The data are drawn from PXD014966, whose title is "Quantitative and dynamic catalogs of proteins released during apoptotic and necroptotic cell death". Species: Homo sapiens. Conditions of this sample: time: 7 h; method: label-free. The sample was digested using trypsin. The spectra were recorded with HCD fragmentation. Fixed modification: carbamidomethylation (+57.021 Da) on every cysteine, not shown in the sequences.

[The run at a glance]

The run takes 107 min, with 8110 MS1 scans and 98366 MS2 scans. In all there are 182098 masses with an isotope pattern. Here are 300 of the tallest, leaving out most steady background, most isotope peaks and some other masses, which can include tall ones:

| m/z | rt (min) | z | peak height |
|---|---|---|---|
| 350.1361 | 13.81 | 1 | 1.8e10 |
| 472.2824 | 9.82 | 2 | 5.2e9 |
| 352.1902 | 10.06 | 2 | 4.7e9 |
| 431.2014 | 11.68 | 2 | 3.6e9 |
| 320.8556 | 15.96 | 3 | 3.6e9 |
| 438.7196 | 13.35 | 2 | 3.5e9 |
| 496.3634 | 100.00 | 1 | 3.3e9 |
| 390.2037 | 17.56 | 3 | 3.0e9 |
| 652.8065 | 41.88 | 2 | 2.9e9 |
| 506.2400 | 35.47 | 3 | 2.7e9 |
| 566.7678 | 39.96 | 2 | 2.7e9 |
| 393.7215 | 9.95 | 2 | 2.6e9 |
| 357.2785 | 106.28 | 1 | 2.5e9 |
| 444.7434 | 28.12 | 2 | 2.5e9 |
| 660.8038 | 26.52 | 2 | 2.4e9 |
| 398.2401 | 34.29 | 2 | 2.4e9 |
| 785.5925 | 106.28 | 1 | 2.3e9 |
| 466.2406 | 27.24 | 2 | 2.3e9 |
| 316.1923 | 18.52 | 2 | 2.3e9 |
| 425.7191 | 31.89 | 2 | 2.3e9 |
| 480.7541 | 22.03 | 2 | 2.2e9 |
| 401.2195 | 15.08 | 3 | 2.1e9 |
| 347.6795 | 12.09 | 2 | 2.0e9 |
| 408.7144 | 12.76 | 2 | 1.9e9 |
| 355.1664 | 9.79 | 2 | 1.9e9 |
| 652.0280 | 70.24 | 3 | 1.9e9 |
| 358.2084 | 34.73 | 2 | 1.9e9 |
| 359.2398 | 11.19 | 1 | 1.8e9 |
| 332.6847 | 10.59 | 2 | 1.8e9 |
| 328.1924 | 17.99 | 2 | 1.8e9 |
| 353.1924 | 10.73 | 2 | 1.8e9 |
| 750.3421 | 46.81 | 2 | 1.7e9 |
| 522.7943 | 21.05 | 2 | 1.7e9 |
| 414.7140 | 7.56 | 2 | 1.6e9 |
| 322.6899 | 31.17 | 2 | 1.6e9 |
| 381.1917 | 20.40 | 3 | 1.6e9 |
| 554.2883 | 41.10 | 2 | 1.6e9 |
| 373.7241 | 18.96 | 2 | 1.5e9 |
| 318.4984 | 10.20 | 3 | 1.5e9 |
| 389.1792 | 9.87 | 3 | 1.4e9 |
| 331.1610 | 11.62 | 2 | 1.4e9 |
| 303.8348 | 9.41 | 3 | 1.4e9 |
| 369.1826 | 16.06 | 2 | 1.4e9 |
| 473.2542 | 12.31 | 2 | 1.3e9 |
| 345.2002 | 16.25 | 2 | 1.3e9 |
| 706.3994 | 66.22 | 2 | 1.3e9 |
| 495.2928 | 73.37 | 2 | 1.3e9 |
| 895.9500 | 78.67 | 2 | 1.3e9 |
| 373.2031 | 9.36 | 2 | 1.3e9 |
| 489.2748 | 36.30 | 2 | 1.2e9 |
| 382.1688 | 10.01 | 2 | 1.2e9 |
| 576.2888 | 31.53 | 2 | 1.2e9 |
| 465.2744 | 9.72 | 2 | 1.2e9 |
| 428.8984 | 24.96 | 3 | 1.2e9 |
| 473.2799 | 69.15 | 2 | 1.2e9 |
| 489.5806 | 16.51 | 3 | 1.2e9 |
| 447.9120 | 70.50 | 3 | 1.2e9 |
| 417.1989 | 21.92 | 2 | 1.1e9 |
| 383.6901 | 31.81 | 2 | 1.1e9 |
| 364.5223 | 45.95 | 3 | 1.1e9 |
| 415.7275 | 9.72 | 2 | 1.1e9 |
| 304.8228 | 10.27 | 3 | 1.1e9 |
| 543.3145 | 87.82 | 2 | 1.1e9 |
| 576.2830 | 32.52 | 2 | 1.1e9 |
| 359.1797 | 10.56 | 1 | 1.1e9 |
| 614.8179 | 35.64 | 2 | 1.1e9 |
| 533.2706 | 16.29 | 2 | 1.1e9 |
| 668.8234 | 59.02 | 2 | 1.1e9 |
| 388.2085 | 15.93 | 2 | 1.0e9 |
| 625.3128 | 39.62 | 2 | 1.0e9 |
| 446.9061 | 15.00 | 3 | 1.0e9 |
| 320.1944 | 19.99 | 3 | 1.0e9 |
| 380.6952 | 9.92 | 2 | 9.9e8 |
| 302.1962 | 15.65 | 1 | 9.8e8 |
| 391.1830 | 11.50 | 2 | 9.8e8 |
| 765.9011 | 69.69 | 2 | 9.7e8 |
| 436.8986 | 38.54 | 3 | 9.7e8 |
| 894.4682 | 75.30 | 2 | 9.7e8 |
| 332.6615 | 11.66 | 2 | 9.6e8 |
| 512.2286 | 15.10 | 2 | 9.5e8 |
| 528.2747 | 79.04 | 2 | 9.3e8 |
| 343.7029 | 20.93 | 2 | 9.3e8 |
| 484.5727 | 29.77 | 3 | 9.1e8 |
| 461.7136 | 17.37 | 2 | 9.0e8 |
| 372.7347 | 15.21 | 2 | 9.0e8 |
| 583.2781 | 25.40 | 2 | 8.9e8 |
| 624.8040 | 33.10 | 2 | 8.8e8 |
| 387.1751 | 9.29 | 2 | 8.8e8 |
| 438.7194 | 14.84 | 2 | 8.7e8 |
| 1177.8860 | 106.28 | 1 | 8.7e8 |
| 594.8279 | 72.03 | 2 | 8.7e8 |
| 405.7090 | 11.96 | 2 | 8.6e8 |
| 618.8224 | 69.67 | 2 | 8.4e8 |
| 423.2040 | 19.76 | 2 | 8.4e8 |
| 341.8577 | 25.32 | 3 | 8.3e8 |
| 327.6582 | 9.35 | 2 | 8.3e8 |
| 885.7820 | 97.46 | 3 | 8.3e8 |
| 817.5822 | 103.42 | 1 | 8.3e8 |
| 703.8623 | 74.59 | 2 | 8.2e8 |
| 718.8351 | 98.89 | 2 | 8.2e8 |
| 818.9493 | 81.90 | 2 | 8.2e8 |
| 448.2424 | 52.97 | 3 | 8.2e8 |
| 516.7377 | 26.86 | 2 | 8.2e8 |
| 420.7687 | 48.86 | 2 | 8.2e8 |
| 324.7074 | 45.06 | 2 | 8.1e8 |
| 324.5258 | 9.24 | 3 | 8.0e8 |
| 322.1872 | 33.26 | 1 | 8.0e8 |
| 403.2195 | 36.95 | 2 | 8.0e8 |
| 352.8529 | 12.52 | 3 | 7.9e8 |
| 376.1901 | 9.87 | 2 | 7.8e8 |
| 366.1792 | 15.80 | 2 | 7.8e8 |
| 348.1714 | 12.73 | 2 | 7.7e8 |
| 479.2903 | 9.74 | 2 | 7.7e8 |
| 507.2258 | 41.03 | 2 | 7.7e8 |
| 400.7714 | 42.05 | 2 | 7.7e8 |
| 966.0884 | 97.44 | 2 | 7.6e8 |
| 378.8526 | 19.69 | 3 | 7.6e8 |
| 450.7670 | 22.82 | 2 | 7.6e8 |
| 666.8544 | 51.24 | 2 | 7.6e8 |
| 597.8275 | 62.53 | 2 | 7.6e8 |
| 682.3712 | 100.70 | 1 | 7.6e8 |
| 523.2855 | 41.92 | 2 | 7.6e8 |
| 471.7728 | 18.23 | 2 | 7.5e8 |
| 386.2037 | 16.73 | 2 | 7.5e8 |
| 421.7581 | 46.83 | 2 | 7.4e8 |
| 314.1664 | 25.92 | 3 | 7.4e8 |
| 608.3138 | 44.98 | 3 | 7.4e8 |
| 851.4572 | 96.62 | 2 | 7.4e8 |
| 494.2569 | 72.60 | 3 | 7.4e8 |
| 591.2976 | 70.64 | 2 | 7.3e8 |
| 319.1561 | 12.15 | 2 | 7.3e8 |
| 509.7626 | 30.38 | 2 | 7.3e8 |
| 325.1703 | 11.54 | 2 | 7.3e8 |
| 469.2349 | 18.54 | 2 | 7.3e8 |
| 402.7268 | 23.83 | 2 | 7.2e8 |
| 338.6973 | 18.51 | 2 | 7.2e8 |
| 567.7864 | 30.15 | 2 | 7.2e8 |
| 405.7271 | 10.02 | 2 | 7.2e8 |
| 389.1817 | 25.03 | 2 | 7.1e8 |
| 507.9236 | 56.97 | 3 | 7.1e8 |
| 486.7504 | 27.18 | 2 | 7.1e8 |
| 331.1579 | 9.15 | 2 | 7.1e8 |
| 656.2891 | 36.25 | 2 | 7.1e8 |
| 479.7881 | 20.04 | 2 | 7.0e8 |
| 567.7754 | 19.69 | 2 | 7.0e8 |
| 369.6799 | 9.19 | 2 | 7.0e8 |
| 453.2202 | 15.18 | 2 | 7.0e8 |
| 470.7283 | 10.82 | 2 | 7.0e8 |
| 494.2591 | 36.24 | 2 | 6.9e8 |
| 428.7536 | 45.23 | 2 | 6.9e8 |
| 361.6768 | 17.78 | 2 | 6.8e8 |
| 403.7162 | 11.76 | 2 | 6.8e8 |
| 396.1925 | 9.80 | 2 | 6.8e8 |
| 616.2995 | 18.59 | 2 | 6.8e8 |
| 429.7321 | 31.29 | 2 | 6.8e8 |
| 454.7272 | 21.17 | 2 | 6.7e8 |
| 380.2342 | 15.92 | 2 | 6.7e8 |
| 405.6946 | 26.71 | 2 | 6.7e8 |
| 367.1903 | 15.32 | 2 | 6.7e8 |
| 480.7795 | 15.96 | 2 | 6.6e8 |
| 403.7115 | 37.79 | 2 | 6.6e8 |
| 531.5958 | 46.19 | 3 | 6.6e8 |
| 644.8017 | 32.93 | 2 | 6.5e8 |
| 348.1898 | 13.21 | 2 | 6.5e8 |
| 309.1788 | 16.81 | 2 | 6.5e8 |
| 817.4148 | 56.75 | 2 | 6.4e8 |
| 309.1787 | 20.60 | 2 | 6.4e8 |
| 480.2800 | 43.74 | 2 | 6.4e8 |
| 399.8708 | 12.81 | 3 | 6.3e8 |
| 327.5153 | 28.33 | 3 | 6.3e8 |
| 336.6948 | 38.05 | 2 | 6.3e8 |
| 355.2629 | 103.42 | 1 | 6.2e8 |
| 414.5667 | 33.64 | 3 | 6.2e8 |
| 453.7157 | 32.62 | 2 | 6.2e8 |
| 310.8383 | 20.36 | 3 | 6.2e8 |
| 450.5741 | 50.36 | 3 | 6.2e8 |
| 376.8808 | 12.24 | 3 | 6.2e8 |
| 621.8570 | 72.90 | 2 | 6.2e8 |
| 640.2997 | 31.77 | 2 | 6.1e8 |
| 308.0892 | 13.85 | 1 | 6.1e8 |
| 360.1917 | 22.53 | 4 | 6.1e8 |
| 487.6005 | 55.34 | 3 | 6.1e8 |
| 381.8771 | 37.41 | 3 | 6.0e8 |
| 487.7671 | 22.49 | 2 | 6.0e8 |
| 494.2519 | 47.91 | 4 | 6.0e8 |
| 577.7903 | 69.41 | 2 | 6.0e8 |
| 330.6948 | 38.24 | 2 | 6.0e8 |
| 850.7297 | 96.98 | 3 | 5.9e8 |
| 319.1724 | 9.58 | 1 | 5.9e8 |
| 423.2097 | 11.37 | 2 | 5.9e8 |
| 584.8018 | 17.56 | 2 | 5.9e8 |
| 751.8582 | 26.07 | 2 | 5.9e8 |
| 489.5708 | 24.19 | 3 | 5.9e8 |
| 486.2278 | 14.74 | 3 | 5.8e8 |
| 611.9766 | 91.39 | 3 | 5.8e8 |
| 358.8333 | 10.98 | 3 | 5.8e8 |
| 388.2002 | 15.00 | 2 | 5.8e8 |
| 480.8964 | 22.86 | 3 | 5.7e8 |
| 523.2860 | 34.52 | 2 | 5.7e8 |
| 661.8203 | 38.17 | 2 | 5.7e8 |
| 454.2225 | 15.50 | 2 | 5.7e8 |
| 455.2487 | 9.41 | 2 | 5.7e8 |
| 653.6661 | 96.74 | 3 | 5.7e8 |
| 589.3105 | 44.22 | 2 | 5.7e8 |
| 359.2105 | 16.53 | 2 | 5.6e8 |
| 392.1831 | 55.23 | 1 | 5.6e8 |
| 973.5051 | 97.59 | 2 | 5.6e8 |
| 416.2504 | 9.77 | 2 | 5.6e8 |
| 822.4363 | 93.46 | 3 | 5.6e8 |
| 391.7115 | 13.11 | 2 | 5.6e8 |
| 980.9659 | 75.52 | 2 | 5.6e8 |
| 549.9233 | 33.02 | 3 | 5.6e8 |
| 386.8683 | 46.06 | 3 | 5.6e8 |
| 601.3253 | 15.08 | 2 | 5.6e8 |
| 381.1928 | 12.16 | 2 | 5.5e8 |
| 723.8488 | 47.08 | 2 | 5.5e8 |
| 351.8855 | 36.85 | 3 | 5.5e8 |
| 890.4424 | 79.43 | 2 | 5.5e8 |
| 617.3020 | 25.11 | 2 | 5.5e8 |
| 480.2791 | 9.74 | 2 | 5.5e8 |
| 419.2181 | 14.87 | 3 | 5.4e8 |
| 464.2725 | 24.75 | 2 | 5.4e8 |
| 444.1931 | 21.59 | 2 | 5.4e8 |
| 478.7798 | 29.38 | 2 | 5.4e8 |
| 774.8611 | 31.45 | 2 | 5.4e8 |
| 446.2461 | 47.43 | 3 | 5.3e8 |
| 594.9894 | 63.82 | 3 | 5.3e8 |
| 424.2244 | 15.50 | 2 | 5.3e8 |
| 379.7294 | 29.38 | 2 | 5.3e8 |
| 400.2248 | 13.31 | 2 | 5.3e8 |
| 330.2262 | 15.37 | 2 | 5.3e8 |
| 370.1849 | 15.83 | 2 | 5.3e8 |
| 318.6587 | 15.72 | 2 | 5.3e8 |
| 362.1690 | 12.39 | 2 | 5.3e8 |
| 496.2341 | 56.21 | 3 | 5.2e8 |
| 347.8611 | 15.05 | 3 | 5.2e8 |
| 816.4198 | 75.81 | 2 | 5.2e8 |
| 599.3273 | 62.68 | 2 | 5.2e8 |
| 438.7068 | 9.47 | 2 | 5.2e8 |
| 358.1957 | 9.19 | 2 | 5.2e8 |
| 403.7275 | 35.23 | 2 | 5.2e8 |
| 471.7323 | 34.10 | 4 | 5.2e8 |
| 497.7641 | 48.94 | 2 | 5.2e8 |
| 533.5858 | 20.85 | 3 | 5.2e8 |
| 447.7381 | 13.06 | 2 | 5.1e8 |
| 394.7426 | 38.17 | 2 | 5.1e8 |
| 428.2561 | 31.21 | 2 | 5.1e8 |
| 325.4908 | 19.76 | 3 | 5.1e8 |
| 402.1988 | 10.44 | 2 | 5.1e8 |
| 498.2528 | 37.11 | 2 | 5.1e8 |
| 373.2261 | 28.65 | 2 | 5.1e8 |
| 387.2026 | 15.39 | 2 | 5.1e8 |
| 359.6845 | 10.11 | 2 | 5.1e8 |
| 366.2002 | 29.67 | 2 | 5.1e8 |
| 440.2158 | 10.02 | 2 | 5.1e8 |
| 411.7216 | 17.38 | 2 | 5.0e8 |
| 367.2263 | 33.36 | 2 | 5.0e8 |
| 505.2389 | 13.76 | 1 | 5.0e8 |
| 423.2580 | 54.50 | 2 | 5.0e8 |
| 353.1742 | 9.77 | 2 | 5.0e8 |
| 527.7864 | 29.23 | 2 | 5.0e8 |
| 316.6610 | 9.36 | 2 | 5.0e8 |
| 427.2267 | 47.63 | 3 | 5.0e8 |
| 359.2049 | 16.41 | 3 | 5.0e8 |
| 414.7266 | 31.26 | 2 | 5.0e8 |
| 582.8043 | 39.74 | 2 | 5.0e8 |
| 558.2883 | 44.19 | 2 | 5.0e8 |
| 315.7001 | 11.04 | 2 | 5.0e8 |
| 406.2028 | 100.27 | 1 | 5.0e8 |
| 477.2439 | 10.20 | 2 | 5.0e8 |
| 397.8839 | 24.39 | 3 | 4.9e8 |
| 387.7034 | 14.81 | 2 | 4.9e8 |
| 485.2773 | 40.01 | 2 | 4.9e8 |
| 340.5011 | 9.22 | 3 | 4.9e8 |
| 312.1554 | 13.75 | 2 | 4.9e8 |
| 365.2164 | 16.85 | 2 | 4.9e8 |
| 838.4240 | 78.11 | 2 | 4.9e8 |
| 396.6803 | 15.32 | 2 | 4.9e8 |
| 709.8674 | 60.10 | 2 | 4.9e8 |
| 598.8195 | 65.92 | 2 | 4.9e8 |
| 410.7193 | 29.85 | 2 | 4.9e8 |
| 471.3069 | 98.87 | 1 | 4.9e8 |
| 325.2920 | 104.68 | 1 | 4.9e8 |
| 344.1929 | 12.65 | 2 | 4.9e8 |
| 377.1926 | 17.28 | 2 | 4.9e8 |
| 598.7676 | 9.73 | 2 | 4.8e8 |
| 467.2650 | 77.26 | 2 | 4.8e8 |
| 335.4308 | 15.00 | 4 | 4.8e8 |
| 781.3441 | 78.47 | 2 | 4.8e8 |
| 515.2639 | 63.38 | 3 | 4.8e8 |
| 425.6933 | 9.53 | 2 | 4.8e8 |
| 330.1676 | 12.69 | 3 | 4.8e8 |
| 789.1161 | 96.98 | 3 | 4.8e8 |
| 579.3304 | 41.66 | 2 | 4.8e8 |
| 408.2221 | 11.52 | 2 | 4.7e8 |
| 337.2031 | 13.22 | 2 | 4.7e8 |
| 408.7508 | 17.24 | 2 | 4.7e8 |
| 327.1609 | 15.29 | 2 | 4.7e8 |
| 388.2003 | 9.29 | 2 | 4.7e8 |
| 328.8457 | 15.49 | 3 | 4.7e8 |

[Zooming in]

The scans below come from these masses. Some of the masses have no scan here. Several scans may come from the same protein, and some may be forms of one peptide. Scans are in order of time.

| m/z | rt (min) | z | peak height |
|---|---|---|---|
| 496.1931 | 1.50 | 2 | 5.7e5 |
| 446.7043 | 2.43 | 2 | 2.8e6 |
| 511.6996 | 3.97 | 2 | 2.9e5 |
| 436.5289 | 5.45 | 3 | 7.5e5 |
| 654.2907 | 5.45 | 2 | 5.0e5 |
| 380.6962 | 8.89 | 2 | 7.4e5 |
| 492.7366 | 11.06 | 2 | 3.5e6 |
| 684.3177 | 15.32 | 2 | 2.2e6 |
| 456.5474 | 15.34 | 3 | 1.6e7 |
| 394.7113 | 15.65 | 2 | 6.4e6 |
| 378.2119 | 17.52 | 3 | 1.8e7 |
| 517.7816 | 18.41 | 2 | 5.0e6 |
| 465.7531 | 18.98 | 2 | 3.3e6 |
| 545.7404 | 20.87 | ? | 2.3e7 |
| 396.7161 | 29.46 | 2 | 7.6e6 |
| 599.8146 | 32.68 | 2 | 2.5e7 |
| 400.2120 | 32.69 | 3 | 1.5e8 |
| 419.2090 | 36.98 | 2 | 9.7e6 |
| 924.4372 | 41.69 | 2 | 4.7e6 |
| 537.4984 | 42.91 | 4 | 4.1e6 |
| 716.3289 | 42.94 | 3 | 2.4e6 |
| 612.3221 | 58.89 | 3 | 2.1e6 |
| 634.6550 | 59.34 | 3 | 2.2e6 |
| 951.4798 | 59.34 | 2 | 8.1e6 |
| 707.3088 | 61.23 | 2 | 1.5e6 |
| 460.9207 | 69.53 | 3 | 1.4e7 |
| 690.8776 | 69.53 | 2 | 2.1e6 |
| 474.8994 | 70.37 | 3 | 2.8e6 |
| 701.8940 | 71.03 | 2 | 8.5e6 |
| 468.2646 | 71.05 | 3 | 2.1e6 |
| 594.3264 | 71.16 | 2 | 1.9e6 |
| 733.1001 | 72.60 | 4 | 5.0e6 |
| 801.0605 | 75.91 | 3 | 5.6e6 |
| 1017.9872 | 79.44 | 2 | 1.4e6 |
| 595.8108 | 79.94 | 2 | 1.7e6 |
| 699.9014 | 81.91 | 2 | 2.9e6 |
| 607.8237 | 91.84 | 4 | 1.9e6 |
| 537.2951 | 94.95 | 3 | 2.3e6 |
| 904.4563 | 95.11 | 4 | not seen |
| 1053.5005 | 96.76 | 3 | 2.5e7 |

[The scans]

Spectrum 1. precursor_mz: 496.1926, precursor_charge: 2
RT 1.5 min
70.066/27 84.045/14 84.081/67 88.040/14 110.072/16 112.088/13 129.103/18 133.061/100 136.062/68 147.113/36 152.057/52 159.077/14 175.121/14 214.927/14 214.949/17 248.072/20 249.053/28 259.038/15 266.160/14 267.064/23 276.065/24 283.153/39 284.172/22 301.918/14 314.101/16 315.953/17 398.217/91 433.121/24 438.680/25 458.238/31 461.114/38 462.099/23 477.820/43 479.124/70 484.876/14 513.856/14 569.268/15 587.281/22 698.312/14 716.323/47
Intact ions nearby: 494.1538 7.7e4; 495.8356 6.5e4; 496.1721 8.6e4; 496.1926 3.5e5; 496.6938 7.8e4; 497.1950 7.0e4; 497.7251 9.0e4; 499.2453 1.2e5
Peptide candidates:
1) DCEESSHK: 0.99
Matched peaks: 84.081: immonium K-NH3, 716.323: y6, 147.113: y1, 458.238: y4, 438.680: y7++, 276.065: b2, 284.172: y2, 587.281: y5, 248.072: a2, 129.103: y1-H2O, 110.072: immonium H, 569.268: y5-H2O, 88.040: a1, 84.045: immonium E-H2O, 698.312: y6-H2O, 266.160: y2-H2O

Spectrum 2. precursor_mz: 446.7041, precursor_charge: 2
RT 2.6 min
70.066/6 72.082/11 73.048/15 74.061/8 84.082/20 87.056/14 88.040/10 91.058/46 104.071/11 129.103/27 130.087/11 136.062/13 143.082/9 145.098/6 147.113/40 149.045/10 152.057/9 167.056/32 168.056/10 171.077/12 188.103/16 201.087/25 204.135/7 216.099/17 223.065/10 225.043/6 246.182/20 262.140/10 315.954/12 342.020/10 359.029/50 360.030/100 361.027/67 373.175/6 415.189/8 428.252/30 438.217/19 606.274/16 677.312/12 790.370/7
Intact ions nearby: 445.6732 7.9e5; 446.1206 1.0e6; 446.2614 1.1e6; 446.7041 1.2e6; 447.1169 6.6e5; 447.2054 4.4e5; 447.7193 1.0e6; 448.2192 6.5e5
Peptide candidates:
1) NTASQEDK: 0.95
Matched peaks: 147.113: y1, 129.103: y1-H2O, 84.082: immonium K-NH3, 216.099: b2, 606.274: y5, 188.103: a2, 87.056: a1, 677.312: y6, 130.087: y1-NH3, 88.040: immonium D, 262.140: y2, 74.061: immonium T, 373.175: y3-H2O

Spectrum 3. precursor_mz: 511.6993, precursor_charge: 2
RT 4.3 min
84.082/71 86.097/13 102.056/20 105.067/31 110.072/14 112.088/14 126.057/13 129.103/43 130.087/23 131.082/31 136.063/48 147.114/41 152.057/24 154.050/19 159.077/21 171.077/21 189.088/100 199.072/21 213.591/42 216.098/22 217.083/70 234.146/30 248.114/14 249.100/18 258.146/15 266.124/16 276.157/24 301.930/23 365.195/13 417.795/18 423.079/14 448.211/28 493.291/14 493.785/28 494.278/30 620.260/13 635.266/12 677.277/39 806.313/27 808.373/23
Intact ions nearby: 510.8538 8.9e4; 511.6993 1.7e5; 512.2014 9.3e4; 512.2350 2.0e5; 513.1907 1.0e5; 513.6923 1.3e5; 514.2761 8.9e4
Peptide candidates:
1) SEEGGDGDEK: 0.99
Matched peaks: 189.088: a2, 84.082: immonium K-NH3, 217.083: b2, 129.103: y1-H2O, 147.114: y1, 677.277: y7, 806.313: y8, 276.157: y2, 130.087: y1-NH3, 199.072: b2-H2O, 102.056: immonium E, 258.146: y2-H2O, 620.260: y6

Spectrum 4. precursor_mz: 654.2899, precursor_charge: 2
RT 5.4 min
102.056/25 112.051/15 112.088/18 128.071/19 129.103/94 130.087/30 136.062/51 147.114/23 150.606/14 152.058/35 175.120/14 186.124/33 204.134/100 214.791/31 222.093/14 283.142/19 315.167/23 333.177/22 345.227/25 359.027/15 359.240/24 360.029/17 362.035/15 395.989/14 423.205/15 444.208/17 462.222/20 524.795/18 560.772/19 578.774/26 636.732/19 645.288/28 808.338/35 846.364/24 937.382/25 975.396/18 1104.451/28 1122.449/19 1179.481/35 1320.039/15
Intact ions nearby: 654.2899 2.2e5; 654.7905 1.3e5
Peptide candidates:
1) KGNAEGSSDEEGK: 0.99
Matched peaks: 204.134: y2, 129.103: y1-H2O, 1179.481: y12, 808.338: y8, 186.124: b2, 130.087: y1-NH3, 1104.451: b11, 645.288: precursor-H2O++, 937.382: y9, 102.056: immonium E, 846.364: b9, 147.114: y1, 315.167: y3-H2O, 333.177: y3, 462.222: y4, 1122.449: y11, 283.142: b3-NH3, 975.396: b10, 444.208: y4-H2O

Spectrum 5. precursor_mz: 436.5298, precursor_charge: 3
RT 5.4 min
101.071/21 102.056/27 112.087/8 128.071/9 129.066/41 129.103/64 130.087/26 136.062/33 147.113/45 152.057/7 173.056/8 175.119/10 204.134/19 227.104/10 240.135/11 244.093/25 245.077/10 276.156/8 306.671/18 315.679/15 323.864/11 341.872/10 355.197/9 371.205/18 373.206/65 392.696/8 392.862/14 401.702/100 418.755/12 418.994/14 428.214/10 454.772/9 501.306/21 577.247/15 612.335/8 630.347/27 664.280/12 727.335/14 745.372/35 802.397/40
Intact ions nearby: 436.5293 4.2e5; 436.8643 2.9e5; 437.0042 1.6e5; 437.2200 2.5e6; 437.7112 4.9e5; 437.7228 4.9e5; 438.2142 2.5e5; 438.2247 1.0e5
Peptide candidates:
1) KGNAEGSSDEEGK: 0.90
Matched peaks: 129.103: y1-H2O, 147.113: y1, 102.056: immonium E, 130.087: y1-NH3, 204.134: y2, 371.205: b4, 577.247: y5, 664.280: y6

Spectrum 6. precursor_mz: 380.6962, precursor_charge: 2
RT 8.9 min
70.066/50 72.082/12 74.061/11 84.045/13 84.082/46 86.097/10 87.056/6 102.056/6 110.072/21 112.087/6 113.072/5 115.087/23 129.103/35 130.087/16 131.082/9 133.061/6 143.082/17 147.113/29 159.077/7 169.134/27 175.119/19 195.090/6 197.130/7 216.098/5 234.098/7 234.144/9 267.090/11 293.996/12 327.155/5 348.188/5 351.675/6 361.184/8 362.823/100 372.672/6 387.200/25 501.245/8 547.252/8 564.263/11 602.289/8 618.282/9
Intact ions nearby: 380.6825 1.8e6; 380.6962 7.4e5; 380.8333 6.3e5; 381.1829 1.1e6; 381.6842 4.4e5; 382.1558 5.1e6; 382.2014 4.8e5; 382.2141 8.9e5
Peptide candidates: no peptide assigned

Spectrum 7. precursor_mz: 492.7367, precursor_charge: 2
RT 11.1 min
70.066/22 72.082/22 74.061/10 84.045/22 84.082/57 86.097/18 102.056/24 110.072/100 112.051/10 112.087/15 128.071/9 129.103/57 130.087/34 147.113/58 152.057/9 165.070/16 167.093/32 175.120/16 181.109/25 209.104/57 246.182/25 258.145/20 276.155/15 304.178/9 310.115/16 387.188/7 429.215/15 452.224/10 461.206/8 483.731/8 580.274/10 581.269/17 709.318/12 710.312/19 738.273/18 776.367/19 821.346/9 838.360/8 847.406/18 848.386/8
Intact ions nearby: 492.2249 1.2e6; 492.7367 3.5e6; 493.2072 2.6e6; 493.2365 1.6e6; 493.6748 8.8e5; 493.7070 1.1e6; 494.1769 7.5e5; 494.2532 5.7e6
Peptide candidates:
1) HALEEEEK: 0.99
Matched peaks: 110.072: immonium H, 147.113: y1, 84.082: immonium K-NH3, 209.104: b2, 129.103: y1-H2O, 130.087: y1-NH3, 181.109: a2, 102.056: immonium E, 84.045: immonium E-H2O, 258.145: y2-H2O, 776.367: y6, 847.406: y7, 86.097: immonium L/I, 276.155: y2, 709.318: b6, 580.274: b5, 304.178: b3-H2O, 483.731: precursor-H2O++, 838.360: b7, 387.188: y3-H2O

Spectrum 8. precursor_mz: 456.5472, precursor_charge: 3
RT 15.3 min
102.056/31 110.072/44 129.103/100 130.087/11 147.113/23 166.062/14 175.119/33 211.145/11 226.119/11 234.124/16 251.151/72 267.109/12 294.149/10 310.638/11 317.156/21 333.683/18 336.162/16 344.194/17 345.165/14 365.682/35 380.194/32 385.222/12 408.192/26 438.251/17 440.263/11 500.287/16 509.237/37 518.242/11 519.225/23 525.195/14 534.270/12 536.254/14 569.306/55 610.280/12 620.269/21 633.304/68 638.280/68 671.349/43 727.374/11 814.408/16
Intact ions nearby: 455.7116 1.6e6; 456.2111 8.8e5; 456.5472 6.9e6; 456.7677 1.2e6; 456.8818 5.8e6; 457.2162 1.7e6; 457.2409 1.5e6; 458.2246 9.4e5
Peptide candidates:
1) LHEEEPPQNM[+15.9949]K: 0.99
Matched peaks: 129.103: y1-H2O, 251.151: b2, 638.280: b5, 633.304: y5, 569.306: y5-CH4SO, 110.072: immonium H, 509.237: b4, 365.682: y6++, 380.194: b3, 102.056: immonium E, 408.192: y3, 147.113: y1, 519.225: y4-NH3, 317.156: y5++, 620.269: b5-H2O, 333.683: y6-CH4SO++, 344.194: y3-CH4SO, 536.254: y4, 525.195: int HEEE, 610.280: a5, 267.109: int HE, 518.242: y4-H2O, 310.638: b5-H2O++, 226.119: int PQ, 130.087: y1-NH3, 294.149: y2

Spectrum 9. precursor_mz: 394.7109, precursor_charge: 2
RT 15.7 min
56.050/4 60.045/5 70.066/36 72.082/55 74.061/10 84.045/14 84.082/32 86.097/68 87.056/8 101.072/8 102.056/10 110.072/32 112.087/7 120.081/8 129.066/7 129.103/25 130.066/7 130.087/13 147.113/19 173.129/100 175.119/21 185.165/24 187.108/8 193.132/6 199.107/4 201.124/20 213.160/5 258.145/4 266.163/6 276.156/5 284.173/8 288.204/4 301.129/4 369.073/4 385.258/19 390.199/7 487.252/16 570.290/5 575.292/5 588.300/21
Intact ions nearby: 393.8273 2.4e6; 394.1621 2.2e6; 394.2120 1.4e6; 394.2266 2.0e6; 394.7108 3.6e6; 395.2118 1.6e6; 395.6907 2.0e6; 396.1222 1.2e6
Peptide candidates:
1) SITPNEK: 0.99
Matched peaks: 173.129: a2, 86.097: immonium L/I, 70.066: immonium P, 84.082: immonium K-NH3, 129.103: y1-H2O, 588.300: y5, 201.124: b2, 147.113: y1, 487.252: y4, 84.045: immonium E-H2O, 130.087: y1-NH3, 74.061: immonium T, 102.056: immonium E, 87.056: immonium N, 390.199: y3, 60.045: a1, 276.156: y2, 570.290: y5-H2O, 199.107: int TP, 258.145: y2-H2O

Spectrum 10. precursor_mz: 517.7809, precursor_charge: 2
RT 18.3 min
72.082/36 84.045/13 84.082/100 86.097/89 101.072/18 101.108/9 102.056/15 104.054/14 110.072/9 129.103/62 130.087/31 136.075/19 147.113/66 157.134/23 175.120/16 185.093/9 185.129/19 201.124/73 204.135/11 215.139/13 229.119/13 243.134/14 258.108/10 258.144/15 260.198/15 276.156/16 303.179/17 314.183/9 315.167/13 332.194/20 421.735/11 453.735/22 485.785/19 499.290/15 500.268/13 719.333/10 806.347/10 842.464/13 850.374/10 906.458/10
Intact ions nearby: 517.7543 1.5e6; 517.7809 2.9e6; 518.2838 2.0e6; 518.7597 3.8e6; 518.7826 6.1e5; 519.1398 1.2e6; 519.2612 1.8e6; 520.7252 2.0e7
Peptide candidates:
1) KPM[+15.9949]DLSTVK: 0.70
2) KLEM[+15.9949]LGAEK: 0.05
More than one peptide fits the precursor and some of the fragments.
Matched peaks under the best match: 84.082: immonium K-NH3, 86.097: immonium L/I, 147.113: y1, 129.103: y1-H2O, 72.082: immonium V, 130.087: y1-NH3, 453.735: y8++, 485.785: precursor-CH4SO++, 104.054: immonium M, 842.464: y8-CH4SO, 421.735: y8-CH4SO++, 906.458: y8, 101.108: a1

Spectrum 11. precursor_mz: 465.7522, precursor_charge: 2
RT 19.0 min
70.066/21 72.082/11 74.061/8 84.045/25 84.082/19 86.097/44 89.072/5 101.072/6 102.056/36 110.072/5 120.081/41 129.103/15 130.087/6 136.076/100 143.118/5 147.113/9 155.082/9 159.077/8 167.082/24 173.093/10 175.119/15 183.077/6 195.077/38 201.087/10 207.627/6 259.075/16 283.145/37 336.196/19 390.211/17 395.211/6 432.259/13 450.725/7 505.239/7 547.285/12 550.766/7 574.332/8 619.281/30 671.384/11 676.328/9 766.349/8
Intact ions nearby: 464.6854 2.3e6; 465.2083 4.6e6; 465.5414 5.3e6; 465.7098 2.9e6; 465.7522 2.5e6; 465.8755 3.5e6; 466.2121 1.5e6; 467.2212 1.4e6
Peptide candidates:
1) TGTPGAVATR: 0.90
Matched peaks: 70.066: immonium P, 336.196: y7++, 175.119: y1, 671.384: y7, 72.082: immonium V, 74.061: a1, 574.332: y6, 159.077: b2

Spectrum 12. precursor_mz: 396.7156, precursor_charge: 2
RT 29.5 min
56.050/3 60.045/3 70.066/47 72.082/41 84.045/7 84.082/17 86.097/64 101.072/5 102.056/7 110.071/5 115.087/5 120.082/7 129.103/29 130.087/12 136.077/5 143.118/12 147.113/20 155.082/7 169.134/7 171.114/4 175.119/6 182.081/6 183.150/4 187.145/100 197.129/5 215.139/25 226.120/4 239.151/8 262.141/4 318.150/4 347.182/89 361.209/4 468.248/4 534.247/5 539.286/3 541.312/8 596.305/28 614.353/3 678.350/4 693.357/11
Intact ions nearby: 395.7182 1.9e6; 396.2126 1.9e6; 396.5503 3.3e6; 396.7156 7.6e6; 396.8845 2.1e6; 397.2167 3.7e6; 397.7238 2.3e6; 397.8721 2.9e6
Peptide candidates:
1) VPGASSFK: 0.99
Matched peaks: 347.182: y7++, 70.066: immonium P, 72.082: immonium V, 129.103: y1-H2O, 596.305: y6, 147.113: y1, 84.082: immonium K-NH3, 130.087: y1-NH3, 693.357: y7, 169.134: a2, 155.082: int PG, 120.082: immonium F, 197.129: b2, 468.248: y4, 226.120: int PGA, 539.286: y5, 60.045: immonium S

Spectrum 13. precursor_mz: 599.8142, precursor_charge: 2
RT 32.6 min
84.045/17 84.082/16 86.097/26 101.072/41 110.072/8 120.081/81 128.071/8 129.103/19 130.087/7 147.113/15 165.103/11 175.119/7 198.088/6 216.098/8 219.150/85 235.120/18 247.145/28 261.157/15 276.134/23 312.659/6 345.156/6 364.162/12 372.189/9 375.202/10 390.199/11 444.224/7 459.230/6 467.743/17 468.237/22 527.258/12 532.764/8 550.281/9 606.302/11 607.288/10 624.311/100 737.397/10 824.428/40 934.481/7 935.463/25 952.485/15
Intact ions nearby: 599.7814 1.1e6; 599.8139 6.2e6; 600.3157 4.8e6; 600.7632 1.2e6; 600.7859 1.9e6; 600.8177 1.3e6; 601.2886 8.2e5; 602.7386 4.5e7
Peptide candidates:
1) VFQSLPHENK: 0.99
Matched peaks: 624.311: y5, 219.150: a2, 120.081: immonium F, 101.072: immonium Q, 824.428: y7, 247.145: b2, 86.097: immonium L/I, 935.463: y8-NH3, 276.134: int FQ, 468.237: y8-NH3++, 129.103: y1-H2O, 235.120: int PH, 84.045: immonium E-H2O, 467.743: y8-H2O++, 84.082: immonium K-NH3, 147.113: y1, 952.485: y8, 261.157: y2, 527.258: y4, 364.162: int PHE, 390.199: y3, 606.302: y5-H2O, 737.397: y6, 607.288: y5-NH3, 375.202: b3, 372.189: y3-H2O, 550.281: y9++, 110.072: immonium H, 216.098: int QS, 130.087: y1-NH3, 934.481: y8-H2O, 444.224: b4-H2O, 198.088: int QS-H2O, 312.659: y5++

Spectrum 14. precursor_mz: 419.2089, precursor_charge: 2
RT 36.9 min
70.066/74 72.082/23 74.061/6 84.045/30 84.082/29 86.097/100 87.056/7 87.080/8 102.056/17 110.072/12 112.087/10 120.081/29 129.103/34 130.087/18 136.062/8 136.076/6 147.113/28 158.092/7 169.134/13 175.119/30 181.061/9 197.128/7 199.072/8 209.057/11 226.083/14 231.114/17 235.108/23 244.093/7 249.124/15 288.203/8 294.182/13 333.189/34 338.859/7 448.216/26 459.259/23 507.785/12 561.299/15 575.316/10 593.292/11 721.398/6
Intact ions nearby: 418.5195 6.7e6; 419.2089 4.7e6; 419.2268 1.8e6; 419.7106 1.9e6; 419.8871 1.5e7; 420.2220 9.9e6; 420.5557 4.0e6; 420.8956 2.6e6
Peptide candidates:
1) EFLDGTR: 0.75
Matched peaks: 86.097: immonium L/I, 333.189: y3, 175.119: y1, 84.045: immonium E-H2O, 120.081: immonium F, 448.216: y4, 102.056: a1, 249.124: a2, 561.299: y5, 112.087: immonium R-NH3, 158.092: y1-NH3, 74.061: immonium T

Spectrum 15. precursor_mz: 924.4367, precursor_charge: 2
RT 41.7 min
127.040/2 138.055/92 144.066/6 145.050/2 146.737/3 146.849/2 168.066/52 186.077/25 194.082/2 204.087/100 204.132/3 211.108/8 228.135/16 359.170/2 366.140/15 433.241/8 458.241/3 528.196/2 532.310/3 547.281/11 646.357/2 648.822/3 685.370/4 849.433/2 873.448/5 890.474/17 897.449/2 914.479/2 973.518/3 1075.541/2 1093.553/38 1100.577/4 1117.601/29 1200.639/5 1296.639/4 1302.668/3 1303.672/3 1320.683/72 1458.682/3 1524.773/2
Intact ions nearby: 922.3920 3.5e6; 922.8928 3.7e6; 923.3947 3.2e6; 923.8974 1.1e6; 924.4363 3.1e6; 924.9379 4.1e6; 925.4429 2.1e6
Peptide candidates:
1) VQPFN[+730.2644]VTQGK: 0.90
Matched peaks: 204.087: HexNAc oxonium, 138.055: HexNAc fragment oxonium, 1320.683: Y1, 168.066: HexNAc-2H2O oxonium, 1117.601: Y0, 186.077: HexNAc-H2O oxonium, 890.474: y8, 228.135: b2, 366.140: HexHexNAc oxonium, 211.108: b2-NH3, 433.241: y4, 144.066: HexNAc fragment oxonium, 873.448: y8-NH3, 685.370: b6, 532.310: y5, 458.241: int PFNV, 204.132: y2, 914.479: b8, 646.357: y6, 528.196: Hex2HexNAc oxonium, 359.170: int PFN, 897.449: b8-NH3

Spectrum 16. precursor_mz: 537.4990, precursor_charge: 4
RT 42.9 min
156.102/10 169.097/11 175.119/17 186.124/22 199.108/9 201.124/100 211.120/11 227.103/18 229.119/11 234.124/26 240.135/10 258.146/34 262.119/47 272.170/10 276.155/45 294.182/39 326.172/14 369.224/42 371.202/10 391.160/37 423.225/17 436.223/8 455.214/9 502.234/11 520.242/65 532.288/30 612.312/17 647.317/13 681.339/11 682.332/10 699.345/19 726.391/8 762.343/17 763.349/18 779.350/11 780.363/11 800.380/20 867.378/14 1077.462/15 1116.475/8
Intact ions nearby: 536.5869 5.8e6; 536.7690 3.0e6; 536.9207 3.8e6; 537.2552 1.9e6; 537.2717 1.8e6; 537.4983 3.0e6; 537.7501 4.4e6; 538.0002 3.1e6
Peptide candidates:
1) DIGKPEVEYDCDNLQHSK: 0.90
Matched peaks: 201.124: a2, 258.146: a3, 867.378: y14++, 326.172: int PEV, 229.119: b2, 371.202: y3, 199.108: b4-NH3++, 455.214: int PEVE, 1116.475: y9, 726.391: y6
Likely interfering peptide: ARPATDSFDDYPPR [z=3] - 175.119: y1, 272.170: y2, 369.224: y3, 532.288: y4, 612.312: b6, 647.317: y5, 699.345: b7, 762.343: y6

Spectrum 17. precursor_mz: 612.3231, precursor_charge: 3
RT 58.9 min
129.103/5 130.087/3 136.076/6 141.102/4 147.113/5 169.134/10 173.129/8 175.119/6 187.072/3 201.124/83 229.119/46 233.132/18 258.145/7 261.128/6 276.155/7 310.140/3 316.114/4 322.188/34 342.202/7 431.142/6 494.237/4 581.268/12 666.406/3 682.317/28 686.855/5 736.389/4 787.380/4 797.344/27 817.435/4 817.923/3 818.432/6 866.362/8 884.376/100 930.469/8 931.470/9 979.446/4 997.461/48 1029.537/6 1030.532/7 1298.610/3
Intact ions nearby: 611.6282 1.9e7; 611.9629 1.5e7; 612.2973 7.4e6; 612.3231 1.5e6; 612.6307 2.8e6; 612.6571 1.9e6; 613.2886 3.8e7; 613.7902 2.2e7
Peptide candidates:
1) VTYVVIGDGRDEEIAAK: 0.90
Matched peaks: 201.124: b2, 173.129: a2, 136.076: immonium Y, 686.855: y13++, 147.113: y1, 129.103: y1-H2O, 736.389: y14++, 130.087: y1-NH3, 817.923: y15++
Likely interfering peptide: DIISDTSGDFR [z=2] - 175.119: y1, 229.119: b2, 322.188: y2, 342.202: b3, 494.237: y4, 581.268: y5, 682.317: y6, 797.344: y7, 884.376: y8, 997.461: y9

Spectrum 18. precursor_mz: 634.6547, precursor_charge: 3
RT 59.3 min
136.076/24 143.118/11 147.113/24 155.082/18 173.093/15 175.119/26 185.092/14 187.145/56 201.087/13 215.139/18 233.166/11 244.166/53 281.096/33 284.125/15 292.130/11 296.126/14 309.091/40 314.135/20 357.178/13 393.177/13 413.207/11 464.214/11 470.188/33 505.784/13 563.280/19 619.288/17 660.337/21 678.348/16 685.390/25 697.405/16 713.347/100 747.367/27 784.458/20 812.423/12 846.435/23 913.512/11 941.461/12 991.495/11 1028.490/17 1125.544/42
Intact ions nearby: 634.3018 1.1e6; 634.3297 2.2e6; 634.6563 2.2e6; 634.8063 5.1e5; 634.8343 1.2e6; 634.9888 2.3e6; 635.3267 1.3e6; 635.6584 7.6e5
Peptide candidates:
1) TITYQAVPSEVPNEEPK: 0.99
Matched peaks: 713.347: y6, 187.145: a2, 244.166: y2, 1125.544: y10, 470.188: int PNEE, 147.113: y1, 136.076: immonium Y, 660.337: b6-H2O, 314.135: int PSE, 563.280: y10++, 215.139: b2, 1028.490: y9, 678.348: b6, 296.126: int PSE-H2O, 185.092: int PS, 393.177: int TYQ, 357.178: y6++, 812.423: y7, 941.461: y8, 413.207: int VPSE, 464.214: int TYQA, 292.130: int YQ

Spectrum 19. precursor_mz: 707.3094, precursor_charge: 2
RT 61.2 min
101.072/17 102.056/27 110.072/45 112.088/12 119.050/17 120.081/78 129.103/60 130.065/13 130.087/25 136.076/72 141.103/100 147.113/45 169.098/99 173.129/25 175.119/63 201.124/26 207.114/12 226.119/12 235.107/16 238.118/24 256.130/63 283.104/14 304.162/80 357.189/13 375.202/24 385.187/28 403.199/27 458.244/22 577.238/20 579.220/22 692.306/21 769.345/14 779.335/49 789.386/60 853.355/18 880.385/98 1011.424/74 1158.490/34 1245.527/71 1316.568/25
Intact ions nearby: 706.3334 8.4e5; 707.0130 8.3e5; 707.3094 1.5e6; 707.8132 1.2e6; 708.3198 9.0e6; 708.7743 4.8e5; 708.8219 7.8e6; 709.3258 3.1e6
Peptide candidates:
1) PASFMTSICDER: 0.99
Matched peaks: 141.103: a2, 169.098: b2, 880.385: y7, 304.162: y2, 120.081: immonium F, 1011.424: y8, 1245.527: y10, 256.130: b3, 175.119: y1, 779.335: y6, 1158.490: y9, 385.187: b4-H2O, 403.199: b4, 102.056: immonium E, 201.124: int SI, 1316.568: y11, 173.129: int SI-CO, 375.202: a4, 238.118: b3-H2O, 579.220: y4, 692.306: y5, 235.107: int SF, 207.114: int SF-CO, 112.088: immonium R-NH3

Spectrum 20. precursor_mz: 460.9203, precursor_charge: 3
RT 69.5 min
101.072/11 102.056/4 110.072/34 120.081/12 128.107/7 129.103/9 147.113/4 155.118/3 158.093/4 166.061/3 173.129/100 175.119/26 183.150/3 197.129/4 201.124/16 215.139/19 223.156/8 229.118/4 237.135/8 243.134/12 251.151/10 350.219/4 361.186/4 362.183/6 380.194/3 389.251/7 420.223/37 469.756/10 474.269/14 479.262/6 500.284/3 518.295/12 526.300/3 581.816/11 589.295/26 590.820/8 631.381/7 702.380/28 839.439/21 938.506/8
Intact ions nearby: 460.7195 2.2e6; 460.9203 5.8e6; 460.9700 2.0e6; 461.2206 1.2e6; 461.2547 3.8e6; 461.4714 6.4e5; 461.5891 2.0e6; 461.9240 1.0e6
Peptide candidates:
1) TVEIVHIDIADR: 0.99
Matched peaks: 173.129: a2, 420.223: y7++, 110.072: immonium H, 702.380: y6, 175.119: y1, 589.295: y5, 839.439: y7, 215.139: int EI-CO, 201.124: b2, 474.269: y4, 243.134: int EI, 581.816: y10-H2O++, 251.151: int HI, 469.756: y8++, 237.135: int VH, 223.156: int HI-CO, 938.506: y8, 590.820: y10++, 479.262: int EIVH, 229.118: int VE, 158.093: y1-NH3, 361.186: y3, 350.219: int IVH, 102.056: immonium E, 526.300: y9++

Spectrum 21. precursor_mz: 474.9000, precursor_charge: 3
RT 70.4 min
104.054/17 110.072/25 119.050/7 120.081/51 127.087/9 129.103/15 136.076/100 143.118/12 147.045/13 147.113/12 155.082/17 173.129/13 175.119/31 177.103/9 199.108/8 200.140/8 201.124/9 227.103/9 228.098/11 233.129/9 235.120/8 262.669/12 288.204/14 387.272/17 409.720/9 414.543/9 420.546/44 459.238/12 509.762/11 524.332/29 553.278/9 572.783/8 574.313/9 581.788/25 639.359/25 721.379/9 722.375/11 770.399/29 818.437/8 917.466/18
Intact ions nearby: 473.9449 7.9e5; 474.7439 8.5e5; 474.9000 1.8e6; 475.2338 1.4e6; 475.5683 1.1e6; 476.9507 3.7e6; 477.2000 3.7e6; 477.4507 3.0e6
Peptide candidates:
1) YPGSTFMDHVLR: 0.99
Matched peaks: 136.076: immonium Y, 120.081: immonium F, 420.546: y11+++, 175.119: y1, 770.399: y6, 524.332: y4, 639.359: y5, 110.072: immonium H, 581.788: y10++, 917.466: y7, 104.054: immonium M, 155.082: int PG, 387.272: y3, 288.204: y2, 459.238: y7++, 262.669: y4++, 509.762: y8++, 553.278: y9++, 233.129: a2, 127.087: int PG-CO, 572.783: y10-H2O++

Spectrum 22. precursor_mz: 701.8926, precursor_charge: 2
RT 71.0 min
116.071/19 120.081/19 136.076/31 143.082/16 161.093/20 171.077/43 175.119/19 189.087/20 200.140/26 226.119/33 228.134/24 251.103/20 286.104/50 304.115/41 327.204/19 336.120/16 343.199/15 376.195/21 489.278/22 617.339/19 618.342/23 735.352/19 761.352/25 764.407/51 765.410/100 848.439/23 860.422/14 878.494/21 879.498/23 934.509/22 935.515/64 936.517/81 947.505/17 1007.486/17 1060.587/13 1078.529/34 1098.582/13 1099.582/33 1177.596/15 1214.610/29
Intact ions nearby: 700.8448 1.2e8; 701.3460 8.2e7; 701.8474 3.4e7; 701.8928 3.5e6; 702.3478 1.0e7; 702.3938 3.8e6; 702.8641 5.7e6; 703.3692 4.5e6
Peptide candidates:
1) ATAVLVIASTDVDK: 0.90
Matched peaks: 226.119: b3-H2O, 848.439: y8, 735.352: y7, 947.505: y9, 343.199: b4, 1060.587: y10
Likely interfering peptide: STDYGIFQINSR [z=2] - 175.119: y1, 189.087: b2, 304.115: b3, 376.195: y3, 489.278: y4, 617.339: y5, 764.407: y6, 934.509: y8

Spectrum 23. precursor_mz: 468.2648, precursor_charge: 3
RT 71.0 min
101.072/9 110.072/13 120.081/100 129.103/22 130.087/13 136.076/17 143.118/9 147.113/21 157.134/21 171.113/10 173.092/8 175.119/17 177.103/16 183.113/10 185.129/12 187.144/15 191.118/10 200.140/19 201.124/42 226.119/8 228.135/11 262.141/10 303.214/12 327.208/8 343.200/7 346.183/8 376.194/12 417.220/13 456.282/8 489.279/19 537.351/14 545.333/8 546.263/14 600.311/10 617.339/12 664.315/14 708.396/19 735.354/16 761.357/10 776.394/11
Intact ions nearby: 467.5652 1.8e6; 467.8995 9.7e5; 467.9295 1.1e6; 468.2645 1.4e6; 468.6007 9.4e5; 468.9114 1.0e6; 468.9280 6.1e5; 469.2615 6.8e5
Peptide candidates:
1) ATAVLVIASTDVDK: 0.99
Matched peaks: 129.103: y1-H2O, 147.113: y1, 735.354: y7, 664.315: y6, 130.087: y1-NH3, 262.141: y2, 173.092: b2, 456.282: b5, 226.119: b3-H2O, 343.200: b4
Likely interfering peptide: NLVAFVSQEAGNR [z=3] - 175.119: y1, 228.135: b2, 346.183: y3, 417.220: y4, 546.263: y5, 761.357: y7

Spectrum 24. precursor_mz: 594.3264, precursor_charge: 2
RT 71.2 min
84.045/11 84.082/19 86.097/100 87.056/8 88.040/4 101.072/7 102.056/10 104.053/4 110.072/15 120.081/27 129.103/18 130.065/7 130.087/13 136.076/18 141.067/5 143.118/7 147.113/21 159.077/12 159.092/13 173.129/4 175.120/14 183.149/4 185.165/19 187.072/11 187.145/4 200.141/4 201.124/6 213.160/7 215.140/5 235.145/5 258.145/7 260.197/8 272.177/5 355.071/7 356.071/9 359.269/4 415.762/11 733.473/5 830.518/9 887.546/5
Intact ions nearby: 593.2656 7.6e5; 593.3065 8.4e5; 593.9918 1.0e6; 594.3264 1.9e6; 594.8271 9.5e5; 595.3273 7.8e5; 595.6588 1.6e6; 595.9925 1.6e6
Peptide candidates:
1) GENGPGGFIVLK: 0.99
Matched peaks: 86.097: immonium L/I, 120.081: immonium F, 147.113: y1, 84.082: immonium K-NH3, 185.165: int IV-CO, 129.103: y1-H2O, 130.087: y1-NH3, 159.077: a2, 84.045: immonium E-H2O, 415.762: y8++, 187.072: b2, 102.056: immonium E, 830.518: y8, 87.056: immonium N, 260.197: y2, 213.160: int IV, 887.546: y9, 733.473: y7, 359.269: y3

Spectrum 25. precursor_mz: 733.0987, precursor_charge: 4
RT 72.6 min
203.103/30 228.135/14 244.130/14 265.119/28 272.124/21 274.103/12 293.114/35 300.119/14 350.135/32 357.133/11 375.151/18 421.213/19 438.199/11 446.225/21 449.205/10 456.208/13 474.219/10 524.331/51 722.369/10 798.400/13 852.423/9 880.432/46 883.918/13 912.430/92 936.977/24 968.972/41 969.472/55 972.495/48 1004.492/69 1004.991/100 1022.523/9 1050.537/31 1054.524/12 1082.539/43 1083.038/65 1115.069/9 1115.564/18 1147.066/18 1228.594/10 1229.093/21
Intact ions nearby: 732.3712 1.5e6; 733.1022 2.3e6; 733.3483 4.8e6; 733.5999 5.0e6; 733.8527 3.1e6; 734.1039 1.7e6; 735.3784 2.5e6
Peptide candidates:
1) TTDGVYEGVAIGGDRYPGSTFM[+15.9949]DHVLR: 0.90
Matched peaks: 1004.991: y18++ isotope, 912.430: y16++, 1004.492: y18++, 1083.038: y20++ isotope, 969.472: y17++ isotope, 524.331: y4, 972.495: y18-CH4SO++, 880.432: y16-CH4SO++, 1082.539: y20++, 968.972: y17++, 350.135: int YEG, 1050.537: y20-CH4SO++, 203.103: b2, 936.977: y17-CH4SO++, 1229.093: y22++ isotope, 446.225: a5, 272.124: int DGV, 1147.066: y21++, 375.151: b4, 228.135: int GVA, 300.119: b3-H2O, 883.918: y15++, 456.208: b5-H2O, 274.103: int TDG, 1228.594: y22++, 449.205: int GVYE, 474.219: b5, 852.423: y23+++

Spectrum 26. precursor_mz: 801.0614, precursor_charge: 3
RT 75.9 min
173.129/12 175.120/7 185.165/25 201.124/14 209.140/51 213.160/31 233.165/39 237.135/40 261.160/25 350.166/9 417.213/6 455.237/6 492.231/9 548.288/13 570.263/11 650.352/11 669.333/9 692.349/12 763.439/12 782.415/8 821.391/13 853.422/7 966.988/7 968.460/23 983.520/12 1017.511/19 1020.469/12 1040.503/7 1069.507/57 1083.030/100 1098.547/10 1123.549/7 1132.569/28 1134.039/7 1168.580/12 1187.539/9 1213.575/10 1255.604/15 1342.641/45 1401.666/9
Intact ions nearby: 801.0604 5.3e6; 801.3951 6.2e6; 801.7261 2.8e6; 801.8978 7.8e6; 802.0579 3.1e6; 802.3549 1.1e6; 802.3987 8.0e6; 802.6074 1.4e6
Peptide candidates: no reliable match
Seems to contain ions of: LFSSVTFETVEESK [z=2] - 261.160: b2, 492.231: y4, 692.349: y6, 821.391: y7, 968.460: y8, 1069.507: y9, 1168.580: y10, 1255.604: y11, 1342.641: y12

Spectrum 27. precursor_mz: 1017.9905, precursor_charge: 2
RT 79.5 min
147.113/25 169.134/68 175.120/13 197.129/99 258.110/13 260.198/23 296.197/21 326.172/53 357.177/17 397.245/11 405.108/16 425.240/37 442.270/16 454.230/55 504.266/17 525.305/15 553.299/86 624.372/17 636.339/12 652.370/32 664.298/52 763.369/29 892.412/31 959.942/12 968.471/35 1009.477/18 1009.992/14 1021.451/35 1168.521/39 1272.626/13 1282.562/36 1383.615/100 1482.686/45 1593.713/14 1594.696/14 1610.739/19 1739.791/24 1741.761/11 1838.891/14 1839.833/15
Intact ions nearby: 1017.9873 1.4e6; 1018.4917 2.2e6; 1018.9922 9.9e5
Peptide candidates:
1) VPVEQVTNFEEVCDEIK: 0.99
Matched peaks: 1383.615: y11, 197.129: b2, 553.299: b5, 169.134: a2, 454.230: int PVEQ, 326.172: int PVE, 664.298: y5, 1482.686: y12, 1168.521: y9, 425.240: b4, 1282.562: y10, 1021.451: y8, 652.370: b6, 892.412: y7, 763.369: y6, 147.113: y1, 1739.791: y14, 260.198: y2, 296.197: b3, 1610.739: y13, 1009.477: precursor-NH3++, 357.177: int VEQ, 624.372: a6, 504.266: y4, 405.108: int CDE, 525.305: a5, 1593.713: y13-NH3, 1272.626: b11, 258.110: int EQ, 959.942: y16-NH3++, 397.245: a4

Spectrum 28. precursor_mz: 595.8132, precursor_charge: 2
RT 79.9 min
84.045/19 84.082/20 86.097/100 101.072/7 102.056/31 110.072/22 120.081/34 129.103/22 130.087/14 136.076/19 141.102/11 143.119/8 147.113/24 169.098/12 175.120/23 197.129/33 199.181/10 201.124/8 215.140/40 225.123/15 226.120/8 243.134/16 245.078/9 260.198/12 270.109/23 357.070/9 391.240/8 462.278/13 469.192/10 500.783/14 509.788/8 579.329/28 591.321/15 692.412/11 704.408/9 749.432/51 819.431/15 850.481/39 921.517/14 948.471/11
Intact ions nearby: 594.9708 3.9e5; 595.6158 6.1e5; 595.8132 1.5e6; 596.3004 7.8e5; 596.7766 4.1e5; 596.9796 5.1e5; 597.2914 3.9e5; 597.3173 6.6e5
Peptide candidates:
1) DGPATGLGSFLR: 0.99
Matched peaks: 86.097: immonium L/I, 749.432: y7, 850.481: y8, 120.081: immonium F, 579.329: y5, 270.109: b3, 175.120: y1, 500.783: y10-H2O++, 921.517: y9, 169.098: int PA, 141.102: int PA-CO, 692.412: y6, 509.788: y10++, 226.120: int GPA

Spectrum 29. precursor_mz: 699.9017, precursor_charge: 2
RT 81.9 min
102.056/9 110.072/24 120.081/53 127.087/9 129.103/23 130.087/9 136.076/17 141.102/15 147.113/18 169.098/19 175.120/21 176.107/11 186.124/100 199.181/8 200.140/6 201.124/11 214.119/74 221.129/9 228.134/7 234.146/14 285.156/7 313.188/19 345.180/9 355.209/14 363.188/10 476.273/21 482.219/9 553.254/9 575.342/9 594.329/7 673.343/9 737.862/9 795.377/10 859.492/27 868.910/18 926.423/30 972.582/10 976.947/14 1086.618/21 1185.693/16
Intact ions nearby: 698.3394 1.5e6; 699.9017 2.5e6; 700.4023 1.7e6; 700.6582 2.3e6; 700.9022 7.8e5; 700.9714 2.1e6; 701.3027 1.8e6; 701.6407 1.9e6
Peptide candidates:
1) NVVNLGNLVIESK: 0.99
Matched peaks: 186.124: a2, 214.119: b2, 859.492: y8, 129.103: y1-H2O, 1086.618: y10, 476.273: y4, 313.188: b3, 147.113: y1, 1185.693: y11, 234.146: y2, 972.582: y9, 363.188: y3, 130.087: y1-NH3, 575.342: y5, 345.180: y3-H2O, 102.056: immonium E, 228.134: int NL, 285.156: int NLG, 200.140: int NL-CO

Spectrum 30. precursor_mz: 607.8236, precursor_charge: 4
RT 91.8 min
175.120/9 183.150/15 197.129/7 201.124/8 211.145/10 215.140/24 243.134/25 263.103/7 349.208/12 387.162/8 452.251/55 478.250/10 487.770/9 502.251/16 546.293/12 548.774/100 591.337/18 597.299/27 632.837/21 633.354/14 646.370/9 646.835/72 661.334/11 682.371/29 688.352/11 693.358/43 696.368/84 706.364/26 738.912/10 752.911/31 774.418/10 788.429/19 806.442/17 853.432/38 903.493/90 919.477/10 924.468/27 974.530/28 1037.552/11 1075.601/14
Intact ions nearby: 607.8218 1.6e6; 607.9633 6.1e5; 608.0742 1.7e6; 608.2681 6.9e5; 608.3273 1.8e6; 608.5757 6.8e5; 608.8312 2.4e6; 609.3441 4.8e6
Peptide candidates:
1) RDDLVERPDPVVLAFDIETTK: 0.99
Matched peaks: 548.774: b9++, 696.368: b12++, 646.835: b11++, 853.432: y7, 752.911: b13++, 924.468: y8, 597.299: b10++, 706.364: y6, 243.134: int IE, 215.140: int IE-CO, 788.429: b14++, 591.337: y5, 349.208: y3, 688.352: y6-H2O, 1037.552: y9, 478.250: y4, 919.477: b16++, 387.162: b3, 197.129: int PV, 263.103: int FD

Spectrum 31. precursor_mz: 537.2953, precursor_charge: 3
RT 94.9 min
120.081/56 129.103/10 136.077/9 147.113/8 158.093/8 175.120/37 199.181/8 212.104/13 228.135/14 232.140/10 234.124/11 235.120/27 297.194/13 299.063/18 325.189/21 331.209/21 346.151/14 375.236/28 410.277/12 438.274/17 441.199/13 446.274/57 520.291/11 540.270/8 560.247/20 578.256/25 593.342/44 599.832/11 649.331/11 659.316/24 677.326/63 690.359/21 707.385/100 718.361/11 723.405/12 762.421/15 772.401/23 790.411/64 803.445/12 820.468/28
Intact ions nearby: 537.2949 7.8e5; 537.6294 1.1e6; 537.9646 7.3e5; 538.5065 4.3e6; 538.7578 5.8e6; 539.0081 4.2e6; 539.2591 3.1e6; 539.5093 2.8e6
Peptide candidates:
1) HPEVDVLINFASLR: 0.99
Matched peaks: 707.385: y6, 790.411: b7, 677.326: b6, 446.274: y4, 120.081: immonium F, 593.342: y5, 175.120: y1, 820.468: y7, 375.236: y3, 235.120: b2, 578.256: b5, 659.316: b6-H2O, 772.401: b7-H2O, 690.359: y6-NH3, 560.247: b5-H2O, 762.421: a7, 228.135: int IN, 346.151: b3-H2O, 441.199: int PEVD, 803.445: y7-NH3, 649.331: a6, 158.093: y1-NH3, 540.270: int PEVDV

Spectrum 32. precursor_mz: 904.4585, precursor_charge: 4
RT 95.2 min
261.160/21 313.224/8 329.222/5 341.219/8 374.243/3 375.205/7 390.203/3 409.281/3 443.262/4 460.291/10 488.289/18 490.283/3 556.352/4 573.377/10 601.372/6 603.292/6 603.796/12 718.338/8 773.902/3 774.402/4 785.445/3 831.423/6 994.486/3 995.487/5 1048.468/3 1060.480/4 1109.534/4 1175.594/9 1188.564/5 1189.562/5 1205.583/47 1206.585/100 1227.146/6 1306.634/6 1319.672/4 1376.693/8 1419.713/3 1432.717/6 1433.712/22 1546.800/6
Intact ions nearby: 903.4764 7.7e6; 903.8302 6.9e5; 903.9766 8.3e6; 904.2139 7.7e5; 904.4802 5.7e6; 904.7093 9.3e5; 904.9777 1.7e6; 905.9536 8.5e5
Peptide candidates:
1) NM[+15.9949]DTSAVLAEIPAGPGREPVQTLYSQSPALELDK isolated at M+1: 0.35
Matched peaks: 1227.146: y23++, 1546.800: b30-H2O++, 785.445: y7, 1048.468: b10, 1419.713: b15-CH4SO

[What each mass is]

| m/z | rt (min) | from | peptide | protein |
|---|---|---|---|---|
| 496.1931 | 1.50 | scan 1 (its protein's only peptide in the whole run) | DCEESSHK | FRA10AC1 (rests on one peptide) |
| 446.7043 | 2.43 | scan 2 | NTASQEDK | DYNC1LI1 |
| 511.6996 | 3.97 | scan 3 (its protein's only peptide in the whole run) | SEEGGDGDEK | ATP2B1 (rests on one peptide) |
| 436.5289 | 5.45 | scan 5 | KGNAEGSSDEEGK | HDGF |
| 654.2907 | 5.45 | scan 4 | KGNAEGSSDEEGK | HDGF |
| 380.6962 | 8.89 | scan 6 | unknown | - |
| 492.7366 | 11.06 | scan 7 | HALEEEEK | POLE |
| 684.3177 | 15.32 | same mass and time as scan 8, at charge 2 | LHEEEPPQNM[+15.9949]K | EIF2A |
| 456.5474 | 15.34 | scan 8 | LHEEEPPQNM[+15.9949]K | EIF2A |
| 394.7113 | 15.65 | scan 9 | SITPNEK | MICU1 |
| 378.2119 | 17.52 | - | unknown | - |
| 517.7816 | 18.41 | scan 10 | KPM[+15.9949]DLSTVK (uncertain) | TRIM33, if the peptide is right |
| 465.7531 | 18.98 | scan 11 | TGTPGAVATR | RAB37 |
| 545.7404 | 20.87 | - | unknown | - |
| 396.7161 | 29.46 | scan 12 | VPGASSFK | PML |
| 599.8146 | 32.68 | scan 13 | VFQSLPHENK | CSTB |
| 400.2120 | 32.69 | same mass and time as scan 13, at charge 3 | VFQSLPHENK | CSTB |
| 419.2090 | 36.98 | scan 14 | EFLDGTR (uncertain) | PML, if the peptide is right |
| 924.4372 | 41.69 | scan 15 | VQPFN[+730.2644]VTQGK | LAMP2 |
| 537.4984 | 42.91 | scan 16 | DIGKPEVEYDCDNLQHSK | TRIM33 |
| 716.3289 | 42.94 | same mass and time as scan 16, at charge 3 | DIGKPEVEYDCDNLQHSK | TRIM33 |
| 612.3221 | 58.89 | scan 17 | VTYVVIGDGRDEEIAAK | EYA3 |
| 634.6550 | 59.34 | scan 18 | TITYQAVPSEVPNEEPK | EIF2A |
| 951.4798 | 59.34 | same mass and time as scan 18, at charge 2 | TITYQAVPSEVPNEEPK | EIF2A |
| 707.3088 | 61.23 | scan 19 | PASFMTSICDER | ACLY |
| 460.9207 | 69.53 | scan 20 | TVEIVHIDIADR | PITPNB |
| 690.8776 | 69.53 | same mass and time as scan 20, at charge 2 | TVEIVHIDIADR | PITPNB |
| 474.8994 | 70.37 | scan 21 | YPGSTFMDHVLR | ACLY |
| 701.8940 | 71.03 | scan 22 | ATAVLVIASTDVDK | EIF2A |
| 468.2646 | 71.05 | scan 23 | ATAVLVIASTDVDK | EIF2A |
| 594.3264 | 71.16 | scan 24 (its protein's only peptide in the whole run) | GENGPGGFIVLK | STARD3 (rests on one peptide) |
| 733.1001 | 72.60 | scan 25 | TTDGVYEGVAIGGDRYPGSTFM[+15.9949]DHVLR | ACLY |
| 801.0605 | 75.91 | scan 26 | unknown | - |
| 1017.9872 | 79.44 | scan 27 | VPVEQVTNFEEVCDEIK | POLE |
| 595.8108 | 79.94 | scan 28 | DGPATGLGSFLR | POLE |
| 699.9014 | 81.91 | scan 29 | NVVNLGNLVIESK | TRIM33 |
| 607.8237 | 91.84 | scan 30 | RDDLVERPDPVVLAFDIETTK | POLE |
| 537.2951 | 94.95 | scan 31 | HPEVDVLINFASLR | ACLY |
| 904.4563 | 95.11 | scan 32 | NM[+15.9949]DTSAVLAEIPAGPGREPVQTLYSQSPALELDK isolated at M+1 (only a guess) | NRBP1, if the peptide is right |
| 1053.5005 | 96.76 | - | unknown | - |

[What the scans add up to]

- Scans 7, 27, 28 and 30: 4 peptides of DNA polymerase epsilon catalytic subunit A (POLE, Q07864). These scans cover residues 260-280, 580-604 and 1309-1320 of its 2286 residues.
- Scans 8, 18, 22 and 23: 3 peptides of Eukaryotic translation initiation factor 2A (EIF2A, Q9BY44). These scans cover residues 232-245, 425-441 and 461-471 of its 585 residues.
- Scans 16 and 29: 2 peptides of E3 ubiquitin-protein ligase TRIM33 (TRIM33, Q9UPN9). These scans cover residues 469-481 and 933-950 of its 1127 residues. Scan 10 may belong here too.
- Scans 19, 21, 25 and 31: 4 peptides of ATP-citrate synthase (ACLY, P53396). These scans cover residues 563-576, 677-703 and 837-848 of its 1101 residues.